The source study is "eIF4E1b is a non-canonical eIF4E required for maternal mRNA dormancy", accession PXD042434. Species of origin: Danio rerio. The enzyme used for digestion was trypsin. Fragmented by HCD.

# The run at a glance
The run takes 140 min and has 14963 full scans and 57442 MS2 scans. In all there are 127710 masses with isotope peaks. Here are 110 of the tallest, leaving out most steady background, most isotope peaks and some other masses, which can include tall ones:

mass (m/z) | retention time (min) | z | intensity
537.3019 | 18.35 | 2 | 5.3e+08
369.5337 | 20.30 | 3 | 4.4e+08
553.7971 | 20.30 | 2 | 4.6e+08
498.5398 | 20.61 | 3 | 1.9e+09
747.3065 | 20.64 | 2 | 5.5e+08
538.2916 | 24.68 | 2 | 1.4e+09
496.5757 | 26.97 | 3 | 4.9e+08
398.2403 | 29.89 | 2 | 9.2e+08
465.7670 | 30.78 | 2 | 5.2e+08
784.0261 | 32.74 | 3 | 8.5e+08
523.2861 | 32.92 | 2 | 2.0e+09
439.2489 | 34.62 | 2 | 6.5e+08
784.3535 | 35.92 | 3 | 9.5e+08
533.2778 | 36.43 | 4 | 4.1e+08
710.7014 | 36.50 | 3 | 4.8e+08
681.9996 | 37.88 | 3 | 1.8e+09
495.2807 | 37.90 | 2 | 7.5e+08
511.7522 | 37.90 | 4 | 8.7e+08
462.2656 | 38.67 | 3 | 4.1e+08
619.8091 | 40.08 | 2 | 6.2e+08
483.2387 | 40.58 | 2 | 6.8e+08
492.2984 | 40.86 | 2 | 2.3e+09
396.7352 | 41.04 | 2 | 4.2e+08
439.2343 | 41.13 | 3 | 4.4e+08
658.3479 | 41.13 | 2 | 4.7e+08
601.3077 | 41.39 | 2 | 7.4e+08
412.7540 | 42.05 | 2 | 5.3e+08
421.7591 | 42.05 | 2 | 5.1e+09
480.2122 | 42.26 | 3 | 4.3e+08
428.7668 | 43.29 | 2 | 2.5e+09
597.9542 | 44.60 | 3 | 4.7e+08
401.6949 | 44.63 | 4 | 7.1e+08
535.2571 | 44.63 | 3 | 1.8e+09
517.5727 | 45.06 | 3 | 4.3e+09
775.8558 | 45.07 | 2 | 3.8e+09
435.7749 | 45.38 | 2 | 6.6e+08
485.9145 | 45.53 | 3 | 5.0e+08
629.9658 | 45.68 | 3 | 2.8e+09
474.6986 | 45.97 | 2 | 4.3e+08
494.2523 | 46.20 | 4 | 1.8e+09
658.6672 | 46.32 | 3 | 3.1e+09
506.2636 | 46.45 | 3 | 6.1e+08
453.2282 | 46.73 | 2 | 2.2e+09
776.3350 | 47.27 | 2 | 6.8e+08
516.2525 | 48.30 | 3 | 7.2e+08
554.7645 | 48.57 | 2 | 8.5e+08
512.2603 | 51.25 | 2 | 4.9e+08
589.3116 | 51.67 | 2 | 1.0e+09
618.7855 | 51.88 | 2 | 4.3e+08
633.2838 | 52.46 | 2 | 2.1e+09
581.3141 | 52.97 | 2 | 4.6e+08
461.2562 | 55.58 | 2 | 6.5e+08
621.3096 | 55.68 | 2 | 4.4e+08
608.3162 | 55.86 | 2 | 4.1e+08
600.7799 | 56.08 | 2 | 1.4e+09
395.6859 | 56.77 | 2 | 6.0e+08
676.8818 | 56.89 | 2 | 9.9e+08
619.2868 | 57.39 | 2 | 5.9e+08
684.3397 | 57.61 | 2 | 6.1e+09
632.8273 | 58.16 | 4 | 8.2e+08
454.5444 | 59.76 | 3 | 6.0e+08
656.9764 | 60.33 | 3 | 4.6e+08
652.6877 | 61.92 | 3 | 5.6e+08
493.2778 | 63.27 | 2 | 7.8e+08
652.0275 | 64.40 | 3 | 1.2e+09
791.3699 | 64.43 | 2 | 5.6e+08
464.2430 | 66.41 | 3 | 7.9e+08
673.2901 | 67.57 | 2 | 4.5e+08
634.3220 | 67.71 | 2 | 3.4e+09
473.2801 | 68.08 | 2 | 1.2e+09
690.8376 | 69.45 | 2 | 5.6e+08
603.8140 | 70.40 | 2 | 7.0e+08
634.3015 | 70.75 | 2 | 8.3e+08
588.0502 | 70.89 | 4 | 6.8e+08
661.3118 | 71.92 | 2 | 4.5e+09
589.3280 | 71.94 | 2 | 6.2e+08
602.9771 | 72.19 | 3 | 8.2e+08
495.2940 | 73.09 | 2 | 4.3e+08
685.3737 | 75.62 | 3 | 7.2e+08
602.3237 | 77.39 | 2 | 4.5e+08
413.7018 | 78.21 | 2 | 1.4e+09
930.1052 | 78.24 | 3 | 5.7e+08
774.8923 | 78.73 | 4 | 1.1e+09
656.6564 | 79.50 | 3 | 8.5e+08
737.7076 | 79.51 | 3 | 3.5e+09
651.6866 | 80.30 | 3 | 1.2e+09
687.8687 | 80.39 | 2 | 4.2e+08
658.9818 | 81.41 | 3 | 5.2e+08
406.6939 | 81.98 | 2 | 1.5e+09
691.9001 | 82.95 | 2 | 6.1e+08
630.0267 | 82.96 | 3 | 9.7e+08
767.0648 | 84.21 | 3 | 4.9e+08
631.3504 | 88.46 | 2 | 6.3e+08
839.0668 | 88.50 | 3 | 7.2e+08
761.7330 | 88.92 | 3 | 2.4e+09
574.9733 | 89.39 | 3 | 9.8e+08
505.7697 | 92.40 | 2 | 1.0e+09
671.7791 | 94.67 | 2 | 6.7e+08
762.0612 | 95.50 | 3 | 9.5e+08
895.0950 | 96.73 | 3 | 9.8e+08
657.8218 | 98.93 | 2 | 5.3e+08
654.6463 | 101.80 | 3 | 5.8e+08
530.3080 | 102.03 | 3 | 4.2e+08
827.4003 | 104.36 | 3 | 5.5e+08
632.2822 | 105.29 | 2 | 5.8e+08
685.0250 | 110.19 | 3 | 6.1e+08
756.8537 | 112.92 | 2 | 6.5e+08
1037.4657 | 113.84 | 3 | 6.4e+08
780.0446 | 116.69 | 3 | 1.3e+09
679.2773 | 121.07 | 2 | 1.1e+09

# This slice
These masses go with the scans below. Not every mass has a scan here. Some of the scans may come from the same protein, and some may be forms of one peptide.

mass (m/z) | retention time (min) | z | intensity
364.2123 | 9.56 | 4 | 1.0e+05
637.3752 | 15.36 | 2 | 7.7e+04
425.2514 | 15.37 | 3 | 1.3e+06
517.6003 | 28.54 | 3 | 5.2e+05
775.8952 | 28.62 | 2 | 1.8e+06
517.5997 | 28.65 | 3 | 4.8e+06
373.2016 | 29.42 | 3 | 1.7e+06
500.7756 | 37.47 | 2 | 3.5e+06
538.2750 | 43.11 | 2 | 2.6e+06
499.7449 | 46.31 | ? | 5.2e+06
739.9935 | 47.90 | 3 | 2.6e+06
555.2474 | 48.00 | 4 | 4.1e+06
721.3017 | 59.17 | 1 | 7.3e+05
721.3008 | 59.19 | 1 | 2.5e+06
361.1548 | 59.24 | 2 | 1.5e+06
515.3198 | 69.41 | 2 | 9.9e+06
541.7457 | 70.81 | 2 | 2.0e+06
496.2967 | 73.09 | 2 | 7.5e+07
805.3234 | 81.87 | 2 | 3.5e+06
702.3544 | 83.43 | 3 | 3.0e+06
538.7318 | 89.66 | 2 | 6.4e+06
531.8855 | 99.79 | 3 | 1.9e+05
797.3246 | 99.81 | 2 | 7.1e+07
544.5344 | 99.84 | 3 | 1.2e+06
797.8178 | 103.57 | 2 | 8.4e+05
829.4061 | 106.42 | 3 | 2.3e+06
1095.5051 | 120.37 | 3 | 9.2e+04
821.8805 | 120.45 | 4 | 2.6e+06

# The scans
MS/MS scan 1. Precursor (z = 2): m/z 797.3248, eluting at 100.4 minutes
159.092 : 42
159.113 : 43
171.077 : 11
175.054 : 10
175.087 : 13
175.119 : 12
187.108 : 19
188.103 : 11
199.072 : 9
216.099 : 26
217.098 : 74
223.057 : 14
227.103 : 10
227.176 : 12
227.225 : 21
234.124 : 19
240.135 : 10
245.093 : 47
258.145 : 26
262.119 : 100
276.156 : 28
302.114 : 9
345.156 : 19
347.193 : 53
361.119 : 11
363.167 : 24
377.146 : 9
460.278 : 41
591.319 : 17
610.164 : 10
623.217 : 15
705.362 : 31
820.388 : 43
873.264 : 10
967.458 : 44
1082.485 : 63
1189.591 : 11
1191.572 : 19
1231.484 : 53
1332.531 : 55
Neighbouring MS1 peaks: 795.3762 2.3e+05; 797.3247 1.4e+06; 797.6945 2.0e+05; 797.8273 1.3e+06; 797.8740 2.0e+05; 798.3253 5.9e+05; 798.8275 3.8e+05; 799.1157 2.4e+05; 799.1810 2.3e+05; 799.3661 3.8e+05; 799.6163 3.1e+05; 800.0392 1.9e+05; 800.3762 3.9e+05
Assignment: FNTC[+45.9877]DFDNMLAEK
Match confidence: fairly confident, 90%
Other candidates: nothing close
Protein: Large ribosomal subunit protein uL16 (rpl10, Q7ZV96)
What each peak is:
188.10  int NT-CO
216.10  int NT
234.12  a2
245.09  b2-NH3
258.15  y2-H2O
262.12  b2
276.16  y2
345.16  b3-H2O
347.19  y3
361.12  int DNM
363.17  b3
377.15  int FDN
460.28  y4
591.32  y5
610.16  b5-NH3
705.36  y6
820.39  y7
967.46  y8
1082.49  y9
1231.48  y10
1332.53  y11

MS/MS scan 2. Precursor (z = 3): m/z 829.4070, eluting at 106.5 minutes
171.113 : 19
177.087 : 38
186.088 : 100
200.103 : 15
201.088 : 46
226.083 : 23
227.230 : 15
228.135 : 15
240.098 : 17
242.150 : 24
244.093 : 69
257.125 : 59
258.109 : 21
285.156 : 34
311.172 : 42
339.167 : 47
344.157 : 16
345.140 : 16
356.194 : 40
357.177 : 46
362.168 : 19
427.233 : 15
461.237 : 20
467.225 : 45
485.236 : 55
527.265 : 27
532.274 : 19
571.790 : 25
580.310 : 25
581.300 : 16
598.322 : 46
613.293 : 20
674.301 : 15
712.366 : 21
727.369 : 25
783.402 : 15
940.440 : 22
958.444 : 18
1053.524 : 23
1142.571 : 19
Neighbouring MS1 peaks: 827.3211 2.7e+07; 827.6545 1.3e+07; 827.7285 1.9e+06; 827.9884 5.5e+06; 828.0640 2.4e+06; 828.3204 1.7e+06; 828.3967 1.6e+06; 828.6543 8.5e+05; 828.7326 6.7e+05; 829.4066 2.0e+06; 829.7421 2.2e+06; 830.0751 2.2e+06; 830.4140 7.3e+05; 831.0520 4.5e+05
Assignment: ENIQIEGSSLAEAAGQAEGVAVGQAS
Match confidence: fairly confident, 90%
Other candidates: nothing close
Protein: Caveolae-associated protein 2b (cavin2b, F1R665)
What each peak is:
171.11  int VA
177.09  y2
186.09  int GQ
200.10  int QA
201.09  int AE
226.08  b2-H2O
228.14  int NI
240.10  int AEG-H2O
242.15  int IQ
244.09  b2
257.13  int AGQ
258.11  int AEG
285.16  int VGQ
339.17  b3-H2O
344.16  y4-H2O
345.14  y4-NH3
356.19  int NIQ
357.18  b3
362.17  y4
461.24  y5
467.23  b4-H2O
485.24  b4
532.27  y6
580.31  b5-H2O
581.30  b5-NH3
598.32  b5
727.37  b6
940.44  b9-H2O
958.44  b9
1053.52  b10-H2O
1142.57  b11

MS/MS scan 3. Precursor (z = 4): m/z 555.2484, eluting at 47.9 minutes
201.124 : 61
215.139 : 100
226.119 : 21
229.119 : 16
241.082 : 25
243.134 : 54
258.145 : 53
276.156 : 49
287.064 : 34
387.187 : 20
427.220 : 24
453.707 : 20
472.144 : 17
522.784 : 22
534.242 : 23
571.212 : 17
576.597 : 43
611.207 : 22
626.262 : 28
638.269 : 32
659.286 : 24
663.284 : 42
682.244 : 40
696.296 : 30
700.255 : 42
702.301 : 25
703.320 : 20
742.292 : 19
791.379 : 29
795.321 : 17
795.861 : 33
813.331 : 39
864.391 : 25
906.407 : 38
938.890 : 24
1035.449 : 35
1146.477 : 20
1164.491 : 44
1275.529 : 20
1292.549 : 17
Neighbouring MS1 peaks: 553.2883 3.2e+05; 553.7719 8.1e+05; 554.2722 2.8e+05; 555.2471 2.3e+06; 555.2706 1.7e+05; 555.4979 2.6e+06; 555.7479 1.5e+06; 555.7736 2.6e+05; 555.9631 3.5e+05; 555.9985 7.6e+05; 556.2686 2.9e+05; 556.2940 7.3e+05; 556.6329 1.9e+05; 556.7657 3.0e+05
Assignment: IEVC[+45.9877]HNALQEEDKEEEEK
Match confidence: fairly confident, 90%
Other candidates: nothing close
Protein: Caveolae-associated protein 2b (cavin2b, F1R665)
What each peak is:
201.12  int EV-CO
215.14  a2
229.12  int EV
243.13  b2
258.15  y2-H2O
276.16  y2
287.06  int C[+45.9877]H
387.19  y3-H2O
453.71  y7++
472.14  int C[+45.9877]HNA
534.24  y4
576.60  y14+++
626.26  y15+++
638.27  y10-NH3++
659.29  y16+++
663.28  y5
702.30  y17+++
703.32  y11++
791.38  y6
795.86  y13++
864.39  y14++
906.41  y7
938.89  y15++
1035.45  y8
1146.48  y9-H2O
1164.49  y9
1275.53  y10-NH3
1292.55  y10

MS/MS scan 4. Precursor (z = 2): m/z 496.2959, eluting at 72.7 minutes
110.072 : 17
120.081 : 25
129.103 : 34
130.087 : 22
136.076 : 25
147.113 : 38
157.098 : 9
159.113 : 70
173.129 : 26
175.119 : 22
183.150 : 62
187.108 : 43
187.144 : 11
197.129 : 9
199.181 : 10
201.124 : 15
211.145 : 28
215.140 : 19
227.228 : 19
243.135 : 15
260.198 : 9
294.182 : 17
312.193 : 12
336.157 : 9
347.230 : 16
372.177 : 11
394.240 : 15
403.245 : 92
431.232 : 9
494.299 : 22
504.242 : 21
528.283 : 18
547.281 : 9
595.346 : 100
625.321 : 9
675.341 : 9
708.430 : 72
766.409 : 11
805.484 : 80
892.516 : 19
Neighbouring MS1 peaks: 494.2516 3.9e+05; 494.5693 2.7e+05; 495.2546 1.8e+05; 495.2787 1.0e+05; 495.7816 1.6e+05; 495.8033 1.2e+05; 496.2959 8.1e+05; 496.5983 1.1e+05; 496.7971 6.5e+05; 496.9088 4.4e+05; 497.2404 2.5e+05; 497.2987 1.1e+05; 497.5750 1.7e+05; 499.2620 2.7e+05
Assignment: VSPLTFSIK
Match confidence: confident, 99%
Other candidates: nothing close
Protein: Caveolae-associated protein 2b (cavin2b, F1R665)
What each peak is:
120.08  F immonium
129.10  y1-H2O
130.09  y1-NH3
147.11  y1
159.11  a2
173.13  int SI-CO
183.15  int PL-CO
187.11  b2
187.14  int LT-CO
197.13  int LT-H2O
201.12  int SI
211.15  int PL
215.14  int LT
260.20  y2
294.18  int PLT-H2O
312.19  int PLT
336.16  int TFS
347.23  y3
394.24  y7-H2O++
403.25  y7++
494.30  y4
595.35  y5
708.43  y6
805.48  y7
892.52  y8

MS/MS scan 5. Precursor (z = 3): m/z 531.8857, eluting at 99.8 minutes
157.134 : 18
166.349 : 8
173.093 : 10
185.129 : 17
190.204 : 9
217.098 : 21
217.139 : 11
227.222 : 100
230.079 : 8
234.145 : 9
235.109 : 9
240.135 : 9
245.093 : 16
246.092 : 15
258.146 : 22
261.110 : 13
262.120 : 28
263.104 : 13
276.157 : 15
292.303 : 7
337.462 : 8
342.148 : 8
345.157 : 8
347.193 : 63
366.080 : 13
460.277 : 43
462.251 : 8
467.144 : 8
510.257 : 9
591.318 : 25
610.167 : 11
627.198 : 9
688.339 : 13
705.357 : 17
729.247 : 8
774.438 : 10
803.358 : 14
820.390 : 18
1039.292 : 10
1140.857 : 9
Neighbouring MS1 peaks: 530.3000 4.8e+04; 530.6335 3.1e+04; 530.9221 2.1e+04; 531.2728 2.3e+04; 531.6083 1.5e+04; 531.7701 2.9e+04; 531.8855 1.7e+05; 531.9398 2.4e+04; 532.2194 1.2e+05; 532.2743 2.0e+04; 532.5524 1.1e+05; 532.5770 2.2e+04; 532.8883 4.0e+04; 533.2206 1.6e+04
Same neutral mass as scan 1, in a different charge state. The peaks in common include scan 1's b2, y2, y3, y4, y5, y6 and y7.
Assignment: FNTC[+45.9877]DFDNMLAEK
Match confidence: fairly confident, 90%
Other candidates: nothing close
Protein: Large ribosomal subunit protein uL16 (rpl10, Q7ZV96)
What each peak is:
157.13  int LA-CO
185.13  int LA
230.08  int DN
235.11  int DF-CO
245.09  b2-NH3
246.09  int NM
258.15  y2-H2O
262.12  b2
263.10  int DF
276.16  y2
345.16  b3-H2O
347.19  y3
366.08  int TC[+45.9877]D
460.28  y4
591.32  y5
610.17  b5-NH3
627.20  b5
688.34  y6-NH3
705.36  y6
803.36  y7-NH3
820.39  y7

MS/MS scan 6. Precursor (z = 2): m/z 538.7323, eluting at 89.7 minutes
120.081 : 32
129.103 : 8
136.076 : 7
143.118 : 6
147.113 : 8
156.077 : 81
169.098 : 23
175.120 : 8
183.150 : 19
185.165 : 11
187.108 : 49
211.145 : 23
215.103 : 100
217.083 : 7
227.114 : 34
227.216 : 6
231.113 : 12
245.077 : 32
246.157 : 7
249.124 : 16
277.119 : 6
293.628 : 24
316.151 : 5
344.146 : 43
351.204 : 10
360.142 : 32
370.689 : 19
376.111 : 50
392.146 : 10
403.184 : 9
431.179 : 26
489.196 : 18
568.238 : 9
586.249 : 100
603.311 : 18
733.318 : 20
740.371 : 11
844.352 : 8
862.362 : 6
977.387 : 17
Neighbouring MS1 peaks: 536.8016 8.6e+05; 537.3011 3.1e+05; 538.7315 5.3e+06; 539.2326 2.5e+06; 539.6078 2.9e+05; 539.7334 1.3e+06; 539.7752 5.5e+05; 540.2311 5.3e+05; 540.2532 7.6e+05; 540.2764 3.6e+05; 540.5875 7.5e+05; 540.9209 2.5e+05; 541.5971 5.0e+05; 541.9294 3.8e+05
Assignment: VDEFPLC[+45.9877]AH
Match confidence: fairly confident, 90%
Other candidates: nothing close
Protein: Large ribosomal subunit protein uL16 (rpl10, Q7ZV96)
What each peak is:
120.08  F immonium
156.08  y1
183.15  int PL-CO
187.11  a2
211.15  int PL
215.10  b2
217.08  int DE-CO
227.11  y2
245.08  int DE
249.12  int EF-CO
277.12  int EF
293.63  y5++
316.15  a3
344.15  b3
360.14  int PLC[+45.9877]
376.11  y3
392.15  int DEF
431.18  int PLC[+45.9877]A
489.20  y4
586.25  y5
733.32  y6
844.35  y7-H2O
862.36  y7
977.39  y8

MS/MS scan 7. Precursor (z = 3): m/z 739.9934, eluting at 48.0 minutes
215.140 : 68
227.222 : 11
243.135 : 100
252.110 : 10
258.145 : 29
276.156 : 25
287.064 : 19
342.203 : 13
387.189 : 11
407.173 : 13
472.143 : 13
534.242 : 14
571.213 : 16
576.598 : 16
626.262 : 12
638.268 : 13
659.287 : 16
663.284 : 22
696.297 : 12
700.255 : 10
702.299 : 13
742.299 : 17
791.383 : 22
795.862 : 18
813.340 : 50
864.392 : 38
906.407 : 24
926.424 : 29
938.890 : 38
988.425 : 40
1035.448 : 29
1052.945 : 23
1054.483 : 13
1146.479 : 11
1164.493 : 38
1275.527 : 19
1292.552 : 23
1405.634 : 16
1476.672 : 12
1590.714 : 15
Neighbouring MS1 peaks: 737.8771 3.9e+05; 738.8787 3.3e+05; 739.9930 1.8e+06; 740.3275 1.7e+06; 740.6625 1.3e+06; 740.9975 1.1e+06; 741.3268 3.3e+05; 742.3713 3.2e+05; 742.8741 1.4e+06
Same neutral mass as scan 3, in a different charge state and at about the same time. The peaks in common include scan 3's y9, y10, y13++, y14++, y15++, y15+++, y16+++ and y17+++.
Assignment: IEVC[+45.9877]HNALQEEDKEEEEK
Match confidence: fairly confident, 90%
Other candidates: nothing close
Protein: Caveolae-associated protein 2b (cavin2b, F1R665)
What each peak is:
215.14  a2
243.14  b2
252.11  int HN
258.15  y2-H2O
276.16  y2
287.06  int C[+45.9877]H
342.20  b3
387.19  y3-H2O
407.17  b7++
472.14  int C[+45.9877]HNA
534.24  y4
626.26  y15+++
638.27  y10-NH3++
659.29  y16+++
663.28  y5
702.30  y17+++
742.30  b6
791.38  y6
795.86  y13++
813.34  b7
864.39  y14++
906.41  y7
926.42  b8
938.89  y15++
988.43  y16++
1035.45  y8
1052.95  y17++
1054.48  b9
1146.48  y9-H2O
1164.49  y9
1275.53  y10-NH3
1292.55  y10
1405.63  y11
1476.67  y12
1590.71  y13

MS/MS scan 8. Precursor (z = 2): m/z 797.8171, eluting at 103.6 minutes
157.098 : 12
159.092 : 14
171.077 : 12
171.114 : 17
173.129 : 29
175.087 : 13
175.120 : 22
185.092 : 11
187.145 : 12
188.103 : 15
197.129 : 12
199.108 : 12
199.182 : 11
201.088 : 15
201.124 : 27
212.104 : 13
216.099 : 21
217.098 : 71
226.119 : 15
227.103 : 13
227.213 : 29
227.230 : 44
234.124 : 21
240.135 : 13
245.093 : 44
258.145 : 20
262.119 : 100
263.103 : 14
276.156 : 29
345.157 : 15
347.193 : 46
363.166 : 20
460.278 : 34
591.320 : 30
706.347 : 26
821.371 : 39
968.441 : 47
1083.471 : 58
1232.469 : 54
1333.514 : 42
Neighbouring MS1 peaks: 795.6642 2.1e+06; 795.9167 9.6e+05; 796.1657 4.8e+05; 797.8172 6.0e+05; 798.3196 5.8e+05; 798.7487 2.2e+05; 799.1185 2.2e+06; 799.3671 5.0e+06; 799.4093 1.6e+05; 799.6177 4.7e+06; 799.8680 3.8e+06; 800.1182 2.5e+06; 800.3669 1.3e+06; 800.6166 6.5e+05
Compared with scan 5, this peptide measures about 0.98 Da heavier. The peaks in common include that scan's b2, y2, y3, y4 and y5. Moved by the same mass: scan 5's y6 to 706.35, y7 to 821.37.
Assignment: FNTC[+45.9877]DFDN[+0.9840]MLAEK
Match confidence: fairly confident, 90%
Other candidates: nothing close
Protein: Large ribosomal subunit protein uL16 (rpl10, Q7ZV96)
What each peak is:
188.10  int NT-CO
201.09  int AE
216.10  int NT
234.12  a2
245.09  b2-NH3
258.15  y2-H2O
262.12  b2
263.10  int DF
276.16  y2
345.16  b3-H2O
347.19  y3
363.17  b3
460.28  y4
591.32  y5
706.35  y6
821.37  y7
968.44  y8
1083.47  y9
1232.47  y10
1333.51  y11

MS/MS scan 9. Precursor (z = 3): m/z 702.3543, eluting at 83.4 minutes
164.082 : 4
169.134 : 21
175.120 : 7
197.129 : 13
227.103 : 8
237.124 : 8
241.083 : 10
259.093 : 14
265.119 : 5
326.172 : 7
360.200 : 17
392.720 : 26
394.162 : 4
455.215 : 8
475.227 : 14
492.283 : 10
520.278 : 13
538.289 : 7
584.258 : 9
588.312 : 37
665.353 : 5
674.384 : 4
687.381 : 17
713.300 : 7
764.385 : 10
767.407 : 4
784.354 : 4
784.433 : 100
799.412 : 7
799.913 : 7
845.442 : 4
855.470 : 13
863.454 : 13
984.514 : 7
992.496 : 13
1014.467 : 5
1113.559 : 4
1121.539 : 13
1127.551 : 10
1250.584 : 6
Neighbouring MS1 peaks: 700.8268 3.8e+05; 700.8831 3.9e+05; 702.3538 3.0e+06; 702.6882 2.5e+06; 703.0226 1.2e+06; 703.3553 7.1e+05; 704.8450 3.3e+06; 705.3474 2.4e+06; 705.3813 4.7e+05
Assignment: EPTPLPEVEEEAPVIDANR
Match confidence: confident, 98%
Other candidates: nothing close
Protein: Caveolae-associated protein 2b (cavin2b, F1R665)
What each peak is:
169.13  int PV-CO
175.12  y1
197.13  int PV
227.10  b2
241.08  int EE-H2O
259.09  int EE
326.17  int PEV
360.20  y3
392.72  y7++
455.22  int PEVE
475.23  y4
520.28  b5-H2O
538.29  b5
584.26  int PEVEE
588.31  y5
665.35  int PLPEVE
687.38  y6
713.30  int PEVEEE
764.39  b7
767.41  y7-NH3
784.43  y7
845.44  b8-H2O
855.47  y8
863.45  b8
984.51  y9
992.50  b9
1113.56  y10
1121.54  b10
1250.58  b11

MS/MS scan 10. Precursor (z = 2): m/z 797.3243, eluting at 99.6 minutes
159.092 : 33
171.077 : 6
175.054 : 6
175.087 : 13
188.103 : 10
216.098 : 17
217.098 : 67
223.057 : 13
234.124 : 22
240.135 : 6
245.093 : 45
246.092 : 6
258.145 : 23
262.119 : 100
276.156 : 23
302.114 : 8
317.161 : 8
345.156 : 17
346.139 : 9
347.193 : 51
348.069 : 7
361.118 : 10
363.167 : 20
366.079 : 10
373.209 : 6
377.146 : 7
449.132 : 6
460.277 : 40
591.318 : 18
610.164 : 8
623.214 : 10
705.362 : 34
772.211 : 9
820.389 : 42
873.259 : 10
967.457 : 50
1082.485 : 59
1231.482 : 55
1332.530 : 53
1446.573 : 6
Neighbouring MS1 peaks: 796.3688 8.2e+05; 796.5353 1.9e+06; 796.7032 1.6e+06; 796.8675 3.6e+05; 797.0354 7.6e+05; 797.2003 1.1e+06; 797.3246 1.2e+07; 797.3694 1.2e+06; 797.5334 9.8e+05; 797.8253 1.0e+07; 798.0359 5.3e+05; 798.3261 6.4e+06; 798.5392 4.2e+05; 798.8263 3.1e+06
The same precursor as scan 1. The peaks in common include that scan's y4, y5, y6, y7, y8, y9, y10 and y11.
Assignment: FNTC[+45.9877]DFDNMLAEK
Match confidence: fairly confident, 90%
Other candidates: nothing close
Protein: Large ribosomal subunit protein uL16 (rpl10, Q7ZV96)
What each peak is:
188.10  int NT-CO
216.10  int NT
234.12  a2
245.09  b2-NH3
246.09  int NM
258.15  y2-H2O
262.12  b2
276.16  y2
345.16  b3-H2O
346.14  b3-NH3
347.19  y3
348.07  int TC[+45.9877]D-H2O
361.12  int DNM
363.17  b3
366.08  int TC[+45.9877]D
377.15  int FDN
460.28  y4
591.32  y5
610.16  b5-NH3
705.36  y6
820.39  y7
967.46  y8
1082.49  y9
1231.48  y10
1332.53  y11
1446.57  y12

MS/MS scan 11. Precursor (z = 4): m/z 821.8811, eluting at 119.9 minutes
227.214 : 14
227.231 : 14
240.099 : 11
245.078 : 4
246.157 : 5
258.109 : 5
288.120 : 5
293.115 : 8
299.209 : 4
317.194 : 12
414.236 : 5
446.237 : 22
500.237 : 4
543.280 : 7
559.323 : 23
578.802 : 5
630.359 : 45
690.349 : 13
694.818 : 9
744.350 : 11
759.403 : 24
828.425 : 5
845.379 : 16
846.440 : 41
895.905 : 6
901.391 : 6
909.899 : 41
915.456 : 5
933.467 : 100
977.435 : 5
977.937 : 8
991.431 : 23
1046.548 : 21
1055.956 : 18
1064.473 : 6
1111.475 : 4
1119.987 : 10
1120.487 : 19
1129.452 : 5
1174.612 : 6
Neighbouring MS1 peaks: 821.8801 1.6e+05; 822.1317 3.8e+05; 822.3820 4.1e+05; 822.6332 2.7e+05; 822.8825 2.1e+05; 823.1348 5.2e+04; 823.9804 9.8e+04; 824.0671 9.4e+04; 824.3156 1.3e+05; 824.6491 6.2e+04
Assignment: AKVDEFPLC[+45.9877]AHMVSDEYEQLSSEALEAAR
Match confidence: fairly confident, 90%
Other candidates: nothing close
Protein: Large ribosomal subunit protein uL16 (rpl10, Q7ZV96)
What each peak is:
240.10  int EQ-H2O
245.08  int DE
246.16  y2
258.11  int EQ
288.12  int SEA
293.12  int EY
299.21  b3
317.19  y3
414.24  b4
446.24  y4
543.28  b5
559.32  y5
578.80  y11-H2O++
630.36  y6
690.35  b6
694.82  b12++
744.35  b13++
759.40  y7
828.43  y8-H2O
845.38  b15++
846.44  y8
901.39  b16-NH3++
909.90  b16++
915.46  y9-H2O
933.47  y9
991.43  b17++
1046.55  y10
1055.96  b18++
1111.48  b19-NH3++
1119.99  b19++
1120.49  b19++ iso1
1174.61  y11

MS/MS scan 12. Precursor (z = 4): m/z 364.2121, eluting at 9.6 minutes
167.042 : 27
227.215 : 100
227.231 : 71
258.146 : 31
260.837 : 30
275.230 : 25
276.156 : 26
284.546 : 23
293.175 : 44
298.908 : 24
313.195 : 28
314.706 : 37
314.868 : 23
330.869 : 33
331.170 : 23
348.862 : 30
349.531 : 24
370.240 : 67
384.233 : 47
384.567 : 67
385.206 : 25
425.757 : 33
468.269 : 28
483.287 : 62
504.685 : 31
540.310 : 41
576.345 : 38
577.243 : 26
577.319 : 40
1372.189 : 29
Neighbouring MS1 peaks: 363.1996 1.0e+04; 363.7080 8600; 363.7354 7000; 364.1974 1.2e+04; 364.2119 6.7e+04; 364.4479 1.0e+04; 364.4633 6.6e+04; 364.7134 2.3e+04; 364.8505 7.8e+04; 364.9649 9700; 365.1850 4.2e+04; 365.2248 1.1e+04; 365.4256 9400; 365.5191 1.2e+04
Assignment: unassigned

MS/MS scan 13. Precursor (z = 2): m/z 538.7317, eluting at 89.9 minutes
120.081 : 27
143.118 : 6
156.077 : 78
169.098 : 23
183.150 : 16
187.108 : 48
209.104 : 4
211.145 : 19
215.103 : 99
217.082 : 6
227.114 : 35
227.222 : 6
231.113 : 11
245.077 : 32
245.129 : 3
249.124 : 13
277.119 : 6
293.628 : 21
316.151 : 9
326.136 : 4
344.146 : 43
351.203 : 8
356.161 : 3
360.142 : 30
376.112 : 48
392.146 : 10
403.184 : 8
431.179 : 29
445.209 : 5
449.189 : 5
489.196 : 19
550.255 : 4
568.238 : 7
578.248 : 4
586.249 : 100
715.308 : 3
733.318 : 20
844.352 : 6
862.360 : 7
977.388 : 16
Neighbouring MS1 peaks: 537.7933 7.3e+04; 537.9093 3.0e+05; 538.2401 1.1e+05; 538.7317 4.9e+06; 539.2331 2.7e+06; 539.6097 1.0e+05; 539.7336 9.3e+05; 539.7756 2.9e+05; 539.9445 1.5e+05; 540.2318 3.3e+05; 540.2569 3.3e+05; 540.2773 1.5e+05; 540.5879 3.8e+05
The same precursor as scan 6 and at about the same time. Recurring here: that scan's y2, y3, y4, y5, y5++, y6, y7 and y8.
Assignment: VDEFPLC[+45.9877]AH
Match confidence: fairly confident, 90%
Other candidates: nothing close
Protein: Large ribosomal subunit protein uL16 (rpl10, Q7ZV96)
What each peak is:
120.08  F immonium
156.08  y1
183.15  int PL-CO
187.11  a2
209.10  y2-H2O
211.15  int PL
215.10  b2
217.08  int DE-CO
227.11  y2
245.08  int DE
245.13  int FP
249.12  int EF-CO
277.12  int EF
293.63  y5++
316.15  a3
326.14  b3-H2O
344.15  b3
360.14  int PLC[+45.9877]
376.11  y3
392.15  int DEF
431.18  int PLC[+45.9877]A
489.20  y4
586.25  y5
733.32  y6
844.35  y7-H2O
862.36  y7
977.39  y8

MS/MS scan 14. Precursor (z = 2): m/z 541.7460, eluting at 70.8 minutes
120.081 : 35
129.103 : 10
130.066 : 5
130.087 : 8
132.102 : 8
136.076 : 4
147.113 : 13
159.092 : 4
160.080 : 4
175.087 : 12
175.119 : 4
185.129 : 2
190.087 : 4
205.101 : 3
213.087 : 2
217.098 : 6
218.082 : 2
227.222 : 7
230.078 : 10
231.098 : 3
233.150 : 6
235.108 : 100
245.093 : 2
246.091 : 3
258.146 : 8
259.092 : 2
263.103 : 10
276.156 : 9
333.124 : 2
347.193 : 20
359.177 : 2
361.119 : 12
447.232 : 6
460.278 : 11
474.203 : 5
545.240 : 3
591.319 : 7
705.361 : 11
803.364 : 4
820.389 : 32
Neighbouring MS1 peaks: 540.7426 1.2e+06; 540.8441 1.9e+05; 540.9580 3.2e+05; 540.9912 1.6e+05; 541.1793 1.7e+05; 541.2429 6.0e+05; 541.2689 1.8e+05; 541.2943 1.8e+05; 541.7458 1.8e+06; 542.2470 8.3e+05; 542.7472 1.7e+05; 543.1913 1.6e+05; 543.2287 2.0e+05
Relative to scan 10, this peptide measures about 511.16 Da lighter. Recurring here: scan 10's y2, y3, y4, y5, y6 and y7.
Assignment: DFDNMLAEK
Match confidence: confident, 99%
Other candidates: nothing close
Protein: Large ribosomal subunit protein uL16 (rpl10, Q7ZV96)
What each peak is:
120.08  F immonium
129.10  y1-H2O
130.09  y1-NH3
147.11  y1
185.13  int LA
230.08  int DN
235.11  a2
245.09  b2-H2O
246.09  int NM
258.15  y2-H2O
263.10  b2
276.16  y2
347.19  y3
359.18  int NML
361.12  int DNM
460.28  y4
474.20  int DNML
591.32  y5
705.36  y6
803.36  y7-NH3
820.39  y7

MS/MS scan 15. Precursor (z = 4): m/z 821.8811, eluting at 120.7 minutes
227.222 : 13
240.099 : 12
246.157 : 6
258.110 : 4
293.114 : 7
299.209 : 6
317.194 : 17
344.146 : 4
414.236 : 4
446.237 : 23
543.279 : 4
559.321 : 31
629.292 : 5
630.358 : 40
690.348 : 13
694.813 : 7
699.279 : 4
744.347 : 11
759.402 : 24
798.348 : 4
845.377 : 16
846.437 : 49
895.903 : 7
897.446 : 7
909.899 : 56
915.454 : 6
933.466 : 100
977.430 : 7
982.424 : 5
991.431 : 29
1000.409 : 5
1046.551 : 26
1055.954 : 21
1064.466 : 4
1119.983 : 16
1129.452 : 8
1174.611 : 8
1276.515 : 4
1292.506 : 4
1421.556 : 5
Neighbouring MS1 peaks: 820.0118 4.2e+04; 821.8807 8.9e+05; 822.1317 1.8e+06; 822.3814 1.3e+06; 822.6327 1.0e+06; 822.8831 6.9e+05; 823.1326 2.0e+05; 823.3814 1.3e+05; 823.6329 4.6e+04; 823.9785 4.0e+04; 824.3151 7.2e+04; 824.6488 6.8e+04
The same precursor as scan 11. Shared peaks include that scan's y4, y5, y6, y7, y8, y9, y10 and y11.
Assignment: AKVDEFPLC[+45.9877]AHMVSDEYEQLSSEALEAAR
Match confidence: fairly confident, 90%
Other candidates: nothing close
Protein: Large ribosomal subunit protein uL16 (rpl10, Q7ZV96)
What each peak is:
240.10  int EQ-H2O
246.16  y2
258.11  int EQ
293.11  int EY
299.21  b3
317.19  y3
344.15  int VDE
414.24  b4
446.24  y4
543.28  b5
559.32  y5
629.29  b11++
630.36  y6
690.35  b6
694.81  b12++
699.28  int PLC[+45.9877]AHM
744.35  b13++
759.40  y7
845.38  b15++
846.44  y8
909.90  b16++
915.45  y9-H2O
933.47  y9
982.42  b17-H2O++
991.43  b17++
1046.55  y10
1055.95  b18++
1119.98  b19++
1174.61  y11

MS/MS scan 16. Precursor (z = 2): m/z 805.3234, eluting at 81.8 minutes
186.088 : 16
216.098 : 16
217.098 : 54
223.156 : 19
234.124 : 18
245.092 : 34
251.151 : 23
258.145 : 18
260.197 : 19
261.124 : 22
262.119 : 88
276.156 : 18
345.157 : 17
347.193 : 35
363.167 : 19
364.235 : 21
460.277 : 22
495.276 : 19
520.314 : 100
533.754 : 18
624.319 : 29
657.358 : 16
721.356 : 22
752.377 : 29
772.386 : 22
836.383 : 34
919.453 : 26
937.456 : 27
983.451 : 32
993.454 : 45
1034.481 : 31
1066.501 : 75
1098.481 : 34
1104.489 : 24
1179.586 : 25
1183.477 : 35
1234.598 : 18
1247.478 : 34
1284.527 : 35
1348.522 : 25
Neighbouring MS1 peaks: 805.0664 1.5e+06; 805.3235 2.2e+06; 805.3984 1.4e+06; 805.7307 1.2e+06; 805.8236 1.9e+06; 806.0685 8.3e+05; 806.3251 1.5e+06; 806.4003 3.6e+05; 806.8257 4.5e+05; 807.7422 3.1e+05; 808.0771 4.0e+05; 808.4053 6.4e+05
Compared with scan 5, the neutral mass is about 16.00 Da heavier. Shared peaks include that scan's b2, y2, y3 and y4. Moved by the same mass: that scan's y6 to 721.36, y7 to 836.38.
Assignment: FNTC[+45.9877]DFDNM[+15.9949]LAEK
Match confidence: fairly confident, 90%
Other candidates: nothing close
Protein: Large ribosomal subunit protein uL16 (rpl10, Q7ZV96)
What each peak is:
234.12  a2
245.09  b2-NH3
258.15  y2-H2O
262.12  b2
276.16  y2
345.16  b3-H2O
347.19  y3
363.17  b3
460.28  y4
657.36  y6-CH4SO
721.36  y6
772.39  y7-CH4SO
836.38  y7
919.45  y8-CH4SO
983.45  y8
1034.48  y9-CH4SO
1098.48  y9
1183.48  y10-CH4SO
1247.48  y10
1284.53  y11-CH4SO
1348.52  y11
Probably co-isolated: HIIMEQGQEILQGDEGDPYLK, 3+, precursor 805.06. Ions: b2 251.15, y2 260.20, b3 364.24, b4 495.28, y4 520.31, b5 624.32, b6 752.38, b8 937.46, y9 993.45, b9 1066.50, b10 1179.59, y11 1234.60

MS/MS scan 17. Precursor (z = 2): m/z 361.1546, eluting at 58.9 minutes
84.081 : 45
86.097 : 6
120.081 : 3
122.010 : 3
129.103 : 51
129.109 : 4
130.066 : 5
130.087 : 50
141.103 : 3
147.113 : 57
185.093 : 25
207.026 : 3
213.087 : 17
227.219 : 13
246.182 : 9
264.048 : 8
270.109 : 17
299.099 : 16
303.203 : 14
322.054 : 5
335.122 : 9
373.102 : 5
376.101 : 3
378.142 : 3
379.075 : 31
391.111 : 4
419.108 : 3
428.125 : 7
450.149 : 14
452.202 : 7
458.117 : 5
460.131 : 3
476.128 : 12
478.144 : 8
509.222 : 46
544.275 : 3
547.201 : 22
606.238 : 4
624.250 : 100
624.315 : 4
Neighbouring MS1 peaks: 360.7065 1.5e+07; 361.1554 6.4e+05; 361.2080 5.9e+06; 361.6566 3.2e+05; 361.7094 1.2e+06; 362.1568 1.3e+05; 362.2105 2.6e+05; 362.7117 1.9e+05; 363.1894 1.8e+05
Assignment: PDGC[+45.9877]GVK
Match confidence: fairly confident, 90%
Other candidates: nothing close
Protein: Large ribosomal subunit protein uL16 (rpl10, Q7ZV96)
What each peak is:
84.08  K-NH3 immonium
129.10  y1-H2O
130.09  y1-NH3
147.11  y1
185.09  a2
207.03  int GC[+45.9877]
213.09  b2
246.18  y2
264.05  int GC[+45.9877]G
270.11  b3
303.20  y3
322.05  int DGC[+45.9877]
379.08  int DGC[+45.9877]G
391.11  a4
419.11  b4
452.20  y4
458.12  b5-H2O
476.13  b5
509.22  y5
606.24  y6-H2O
624.25  y6

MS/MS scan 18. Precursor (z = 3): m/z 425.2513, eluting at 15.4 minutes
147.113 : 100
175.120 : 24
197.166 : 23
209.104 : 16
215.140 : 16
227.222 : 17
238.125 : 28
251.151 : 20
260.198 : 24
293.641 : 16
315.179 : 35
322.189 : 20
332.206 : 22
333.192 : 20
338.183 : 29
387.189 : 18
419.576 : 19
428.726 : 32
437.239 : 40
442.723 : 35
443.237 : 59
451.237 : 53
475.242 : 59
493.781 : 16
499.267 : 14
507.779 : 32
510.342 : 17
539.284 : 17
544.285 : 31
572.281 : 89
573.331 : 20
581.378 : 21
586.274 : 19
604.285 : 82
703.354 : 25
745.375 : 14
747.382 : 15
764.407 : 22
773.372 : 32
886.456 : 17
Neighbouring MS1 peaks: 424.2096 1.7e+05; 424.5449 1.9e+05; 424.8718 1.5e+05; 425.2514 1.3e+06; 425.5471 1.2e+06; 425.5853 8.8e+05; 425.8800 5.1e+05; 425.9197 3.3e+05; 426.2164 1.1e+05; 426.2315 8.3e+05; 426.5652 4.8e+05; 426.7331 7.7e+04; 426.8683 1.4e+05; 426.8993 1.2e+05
Assignment: KLEANHAHLIK
Match confidence: confident, 99%
Other candidates: nothing close
Protein: Caveolae-associated protein 2b (cavin2b, F1R665)
What each peak is:
147.11  y1
260.20  y2
322.19  int AHL
338.18  b6-H2O++
419.58  prec-NH3+++
442.72  b8-NH3++
451.24  b8++
499.27  b9-NH3++
507.78  b9++
510.34  y4
539.28  b5-NH3
573.33  y10++
581.38  y5
747.38  b7-NH3
764.41  b7
Probably co-isolated: RSAQEVEHYR, 3+, precursor 425.55. Ions: y1 175.12, b3 315.18, b4 443.24, y3 475.24, b5 572.28, y4 604.29, y5 703.35

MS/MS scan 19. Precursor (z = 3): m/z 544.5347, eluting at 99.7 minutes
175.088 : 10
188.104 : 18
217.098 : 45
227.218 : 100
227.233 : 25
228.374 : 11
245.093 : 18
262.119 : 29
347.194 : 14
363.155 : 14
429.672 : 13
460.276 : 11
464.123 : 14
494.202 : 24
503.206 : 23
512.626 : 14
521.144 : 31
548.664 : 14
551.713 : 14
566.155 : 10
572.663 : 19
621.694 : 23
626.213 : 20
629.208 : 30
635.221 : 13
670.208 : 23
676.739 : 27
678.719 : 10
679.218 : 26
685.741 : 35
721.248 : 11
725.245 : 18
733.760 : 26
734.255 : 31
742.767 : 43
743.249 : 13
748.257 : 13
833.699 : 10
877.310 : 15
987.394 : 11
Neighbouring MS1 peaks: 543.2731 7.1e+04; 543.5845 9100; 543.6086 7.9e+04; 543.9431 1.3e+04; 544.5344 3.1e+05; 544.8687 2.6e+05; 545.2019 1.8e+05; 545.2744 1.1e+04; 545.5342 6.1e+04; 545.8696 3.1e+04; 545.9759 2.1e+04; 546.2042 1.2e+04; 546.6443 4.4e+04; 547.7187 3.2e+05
Assignment: FNTC(mmts)DFDNMLAEK, carrying a calcium ion in place of two protons (+37.947 Da) at an undetermined site
Match confidence: tentative, 40%
Other candidates: something else, tentative, 60%
Protein: Large ribosomal subunit protein uL16 (rpl10, Q7ZV96), if the peptide is right
What each peak is:
245.09  b2-NH3
262.12  b2
347.19  y3
429.67  y7++
460.28  y4
494.20  y8-H2O++
503.21  y8++
551.71  y9-H2O++
626.21  y10-H2O++
635.22  y10++
676.74  y11-H2O++
685.74  y11++
733.76  y12-H2O++
734.26  y12-NH3++
742.77  y12++
987.39  y8-H2O

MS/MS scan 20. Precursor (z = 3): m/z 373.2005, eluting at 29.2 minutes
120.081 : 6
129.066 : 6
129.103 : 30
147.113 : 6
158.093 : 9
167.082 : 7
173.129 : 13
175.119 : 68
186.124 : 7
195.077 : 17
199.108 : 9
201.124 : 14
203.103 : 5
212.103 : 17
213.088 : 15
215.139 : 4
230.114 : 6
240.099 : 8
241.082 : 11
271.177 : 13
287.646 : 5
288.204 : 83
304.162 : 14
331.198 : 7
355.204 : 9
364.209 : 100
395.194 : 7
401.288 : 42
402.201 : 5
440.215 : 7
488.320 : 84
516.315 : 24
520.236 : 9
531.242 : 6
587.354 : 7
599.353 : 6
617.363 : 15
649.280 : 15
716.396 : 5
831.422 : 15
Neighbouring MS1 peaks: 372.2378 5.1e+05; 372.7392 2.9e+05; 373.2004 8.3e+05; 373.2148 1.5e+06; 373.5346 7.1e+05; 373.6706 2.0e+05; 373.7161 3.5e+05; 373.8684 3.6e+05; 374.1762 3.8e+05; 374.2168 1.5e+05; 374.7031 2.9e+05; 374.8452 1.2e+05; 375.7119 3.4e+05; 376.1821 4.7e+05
Assignment: TGKDEADILR
Match confidence: confident, 99%
Other candidates: nothing close
Protein: 28S rRNA (Cytosine(4447)-C(5))-methyltransferase (nop2, A0A8M1P6F7)
What each peak is:
158.09  y1-NH3
175.12  y1
271.18  y2-NH3
288.20  y2
401.29  y3
402.20  b4
516.32  y4
531.24  b5
587.35  y5
716.40  y6
831.42  y7

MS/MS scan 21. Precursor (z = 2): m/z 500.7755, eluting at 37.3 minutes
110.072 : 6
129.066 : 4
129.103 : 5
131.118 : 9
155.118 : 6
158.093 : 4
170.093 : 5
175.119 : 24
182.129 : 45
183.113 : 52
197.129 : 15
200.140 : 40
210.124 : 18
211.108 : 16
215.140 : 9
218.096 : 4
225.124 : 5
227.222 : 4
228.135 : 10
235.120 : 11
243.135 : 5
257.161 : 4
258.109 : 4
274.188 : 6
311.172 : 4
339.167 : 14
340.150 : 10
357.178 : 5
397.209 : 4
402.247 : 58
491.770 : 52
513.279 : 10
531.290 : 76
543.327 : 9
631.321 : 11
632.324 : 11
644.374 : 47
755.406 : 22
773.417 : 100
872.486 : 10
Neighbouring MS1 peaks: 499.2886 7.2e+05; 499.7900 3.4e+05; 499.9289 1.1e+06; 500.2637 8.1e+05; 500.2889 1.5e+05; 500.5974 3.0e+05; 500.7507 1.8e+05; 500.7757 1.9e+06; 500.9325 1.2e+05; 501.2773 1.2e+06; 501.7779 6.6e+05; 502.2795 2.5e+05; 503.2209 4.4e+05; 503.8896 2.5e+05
Assignment: QVEIEGAVR
Match confidence: confident, 98%
Other candidates: nothing close
Protein: Caveolae-associated protein 2b (cavin2b, F1R665)
What each peak is:
129.07  int GA
158.09  y1-NH3
175.12  y1
200.14  a2
210.12  b2-H2O
211.11  b2-NH3
215.14  int EI-CO
225.12  int EI-H2O
228.14  b2
243.14  int EI
257.16  y2-NH3
258.11  int EGA
274.19  y2
339.17  b3-H2O
340.15  b3-NH3
357.18  b3
402.25  y4
491.77  prec-H2O++
513.28  y5-H2O
531.29  y5
644.37  y6
755.41  y7-H2O
773.42  y7
872.49  y8

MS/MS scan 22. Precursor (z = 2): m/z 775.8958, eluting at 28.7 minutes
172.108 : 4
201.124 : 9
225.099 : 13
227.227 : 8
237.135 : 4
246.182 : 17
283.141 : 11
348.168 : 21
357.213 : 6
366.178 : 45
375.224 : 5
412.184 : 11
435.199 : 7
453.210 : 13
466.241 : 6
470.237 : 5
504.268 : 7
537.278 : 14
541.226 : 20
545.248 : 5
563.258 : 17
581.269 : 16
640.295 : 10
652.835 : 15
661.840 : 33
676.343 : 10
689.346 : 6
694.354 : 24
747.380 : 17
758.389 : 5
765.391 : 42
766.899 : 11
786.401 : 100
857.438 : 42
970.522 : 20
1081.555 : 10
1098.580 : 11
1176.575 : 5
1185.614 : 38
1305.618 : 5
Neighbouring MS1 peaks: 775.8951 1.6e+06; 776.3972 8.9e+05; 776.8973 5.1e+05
Assignment: EVHSQLAPGQEEVK
Match confidence: confident, 99%
Other candidates: nothing close
Protein: Caveolae-associated protein 2b (cavin2b, F1R665)
What each peak is:
201.12  a2
225.10  int HS
237.14  int VH
246.18  y2
283.14  int PGQ
348.17  b3-H2O
357.21  y3-H2O
366.18  b3
375.22  y3
412.18  int PGQE
435.20  b4-H2O
453.21  b4
466.24  int HSQL
504.27  y4
541.23  int PGQEE
563.26  b5-H2O
581.27  b5
640.30  int PGQEEV
652.84  y12-H2O++
661.84  y12++
676.34  b6-H2O
689.35  y6
694.35  b6
747.38  b7-H2O
765.39  b7
786.40  y7
857.44  y8
970.52  y9
1081.56  y10-NH3
1098.58  y10
1176.58  b11
1185.61  y11
1305.62  b12

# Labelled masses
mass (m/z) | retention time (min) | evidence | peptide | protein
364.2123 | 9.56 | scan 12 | unassigned | -
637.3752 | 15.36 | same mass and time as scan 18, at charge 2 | KLEANHAHLIK | cavin2b
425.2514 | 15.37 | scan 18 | KLEANHAHLIK | cavin2b
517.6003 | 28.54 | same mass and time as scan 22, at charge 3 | EVHSQLAPGQEEVK | cavin2b
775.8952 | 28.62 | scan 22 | EVHSQLAPGQEEVK | cavin2b
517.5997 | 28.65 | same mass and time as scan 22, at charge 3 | EVHSQLAPGQEEVK | cavin2b
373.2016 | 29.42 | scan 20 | TGKDEADILR | nop2
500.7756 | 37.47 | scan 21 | QVEIEGAVR | cavin2b
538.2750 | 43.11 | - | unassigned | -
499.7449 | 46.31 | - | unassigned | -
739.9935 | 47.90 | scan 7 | IEVC[+45.9877]HNALQEEDKEEEEK | cavin2b
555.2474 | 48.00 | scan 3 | IEVC[+45.9877]HNALQEEDKEEEEK | cavin2b
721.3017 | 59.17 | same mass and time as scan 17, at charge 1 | PDGC[+45.9877]GVK | rpl10
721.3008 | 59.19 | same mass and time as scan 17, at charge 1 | PDGC[+45.9877]GVK | rpl10
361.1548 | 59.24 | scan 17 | PDGC[+45.9877]GVK | rpl10
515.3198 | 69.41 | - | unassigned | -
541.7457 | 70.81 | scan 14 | DFDNMLAEK | rpl10
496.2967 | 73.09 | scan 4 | VSPLTFSIK | cavin2b
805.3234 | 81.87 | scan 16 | FNTC[+45.9877]DFDNM[+15.9949]LAEK | rpl10
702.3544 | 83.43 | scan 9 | EPTPLPEVEEEAPVIDANR | cavin2b
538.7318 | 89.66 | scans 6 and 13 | VDEFPLC[+45.9877]AH | rpl10
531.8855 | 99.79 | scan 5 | FNTC[+45.9877]DFDNMLAEK | rpl10
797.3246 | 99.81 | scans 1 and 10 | FNTC[+45.9877]DFDNMLAEK | rpl10
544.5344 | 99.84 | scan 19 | FNTC(mmts)DFDNMLAEK plus a calcium ion in place of two protons (+37.947 Da), site not determined (only a guess) | rpl10, if the peptide is right
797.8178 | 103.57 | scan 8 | FNTC[+45.9877]DFDN[+0.9840]MLAEK | rpl10
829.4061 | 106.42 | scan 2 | ENIQIEGSSLAEAAGQAEGVAVGQAS | cavin2b
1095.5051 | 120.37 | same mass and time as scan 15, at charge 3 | AKVDEFPLC[+45.9877]AHMVSDEYEQLSSEALEAAR | rpl10
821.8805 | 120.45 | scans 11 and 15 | AKVDEFPLC[+45.9877]AHMVSDEYEQLSSEALEAAR | rpl10

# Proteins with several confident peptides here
- Scans 1, 5, 6, 8, 10, 11, 13, 14, 15, 16 and 17: 5 peptides of Large ribosomal subunit protein uL16 (rpl10, Q7ZV96). These scans cover residues 41-69, 176-188 and 192-198 of its 215 residues. Scan 19 may belong here too.
- Scans 2, 3, 4, 7, 9, 18, 21 and 22: 7 peptides of Caveolae-associated protein 2b (cavin2b, F1R665). These scans cover residues 108-116, 166-176, 199-217, 324-332, 372-385 and 431-474 of its 474 residues.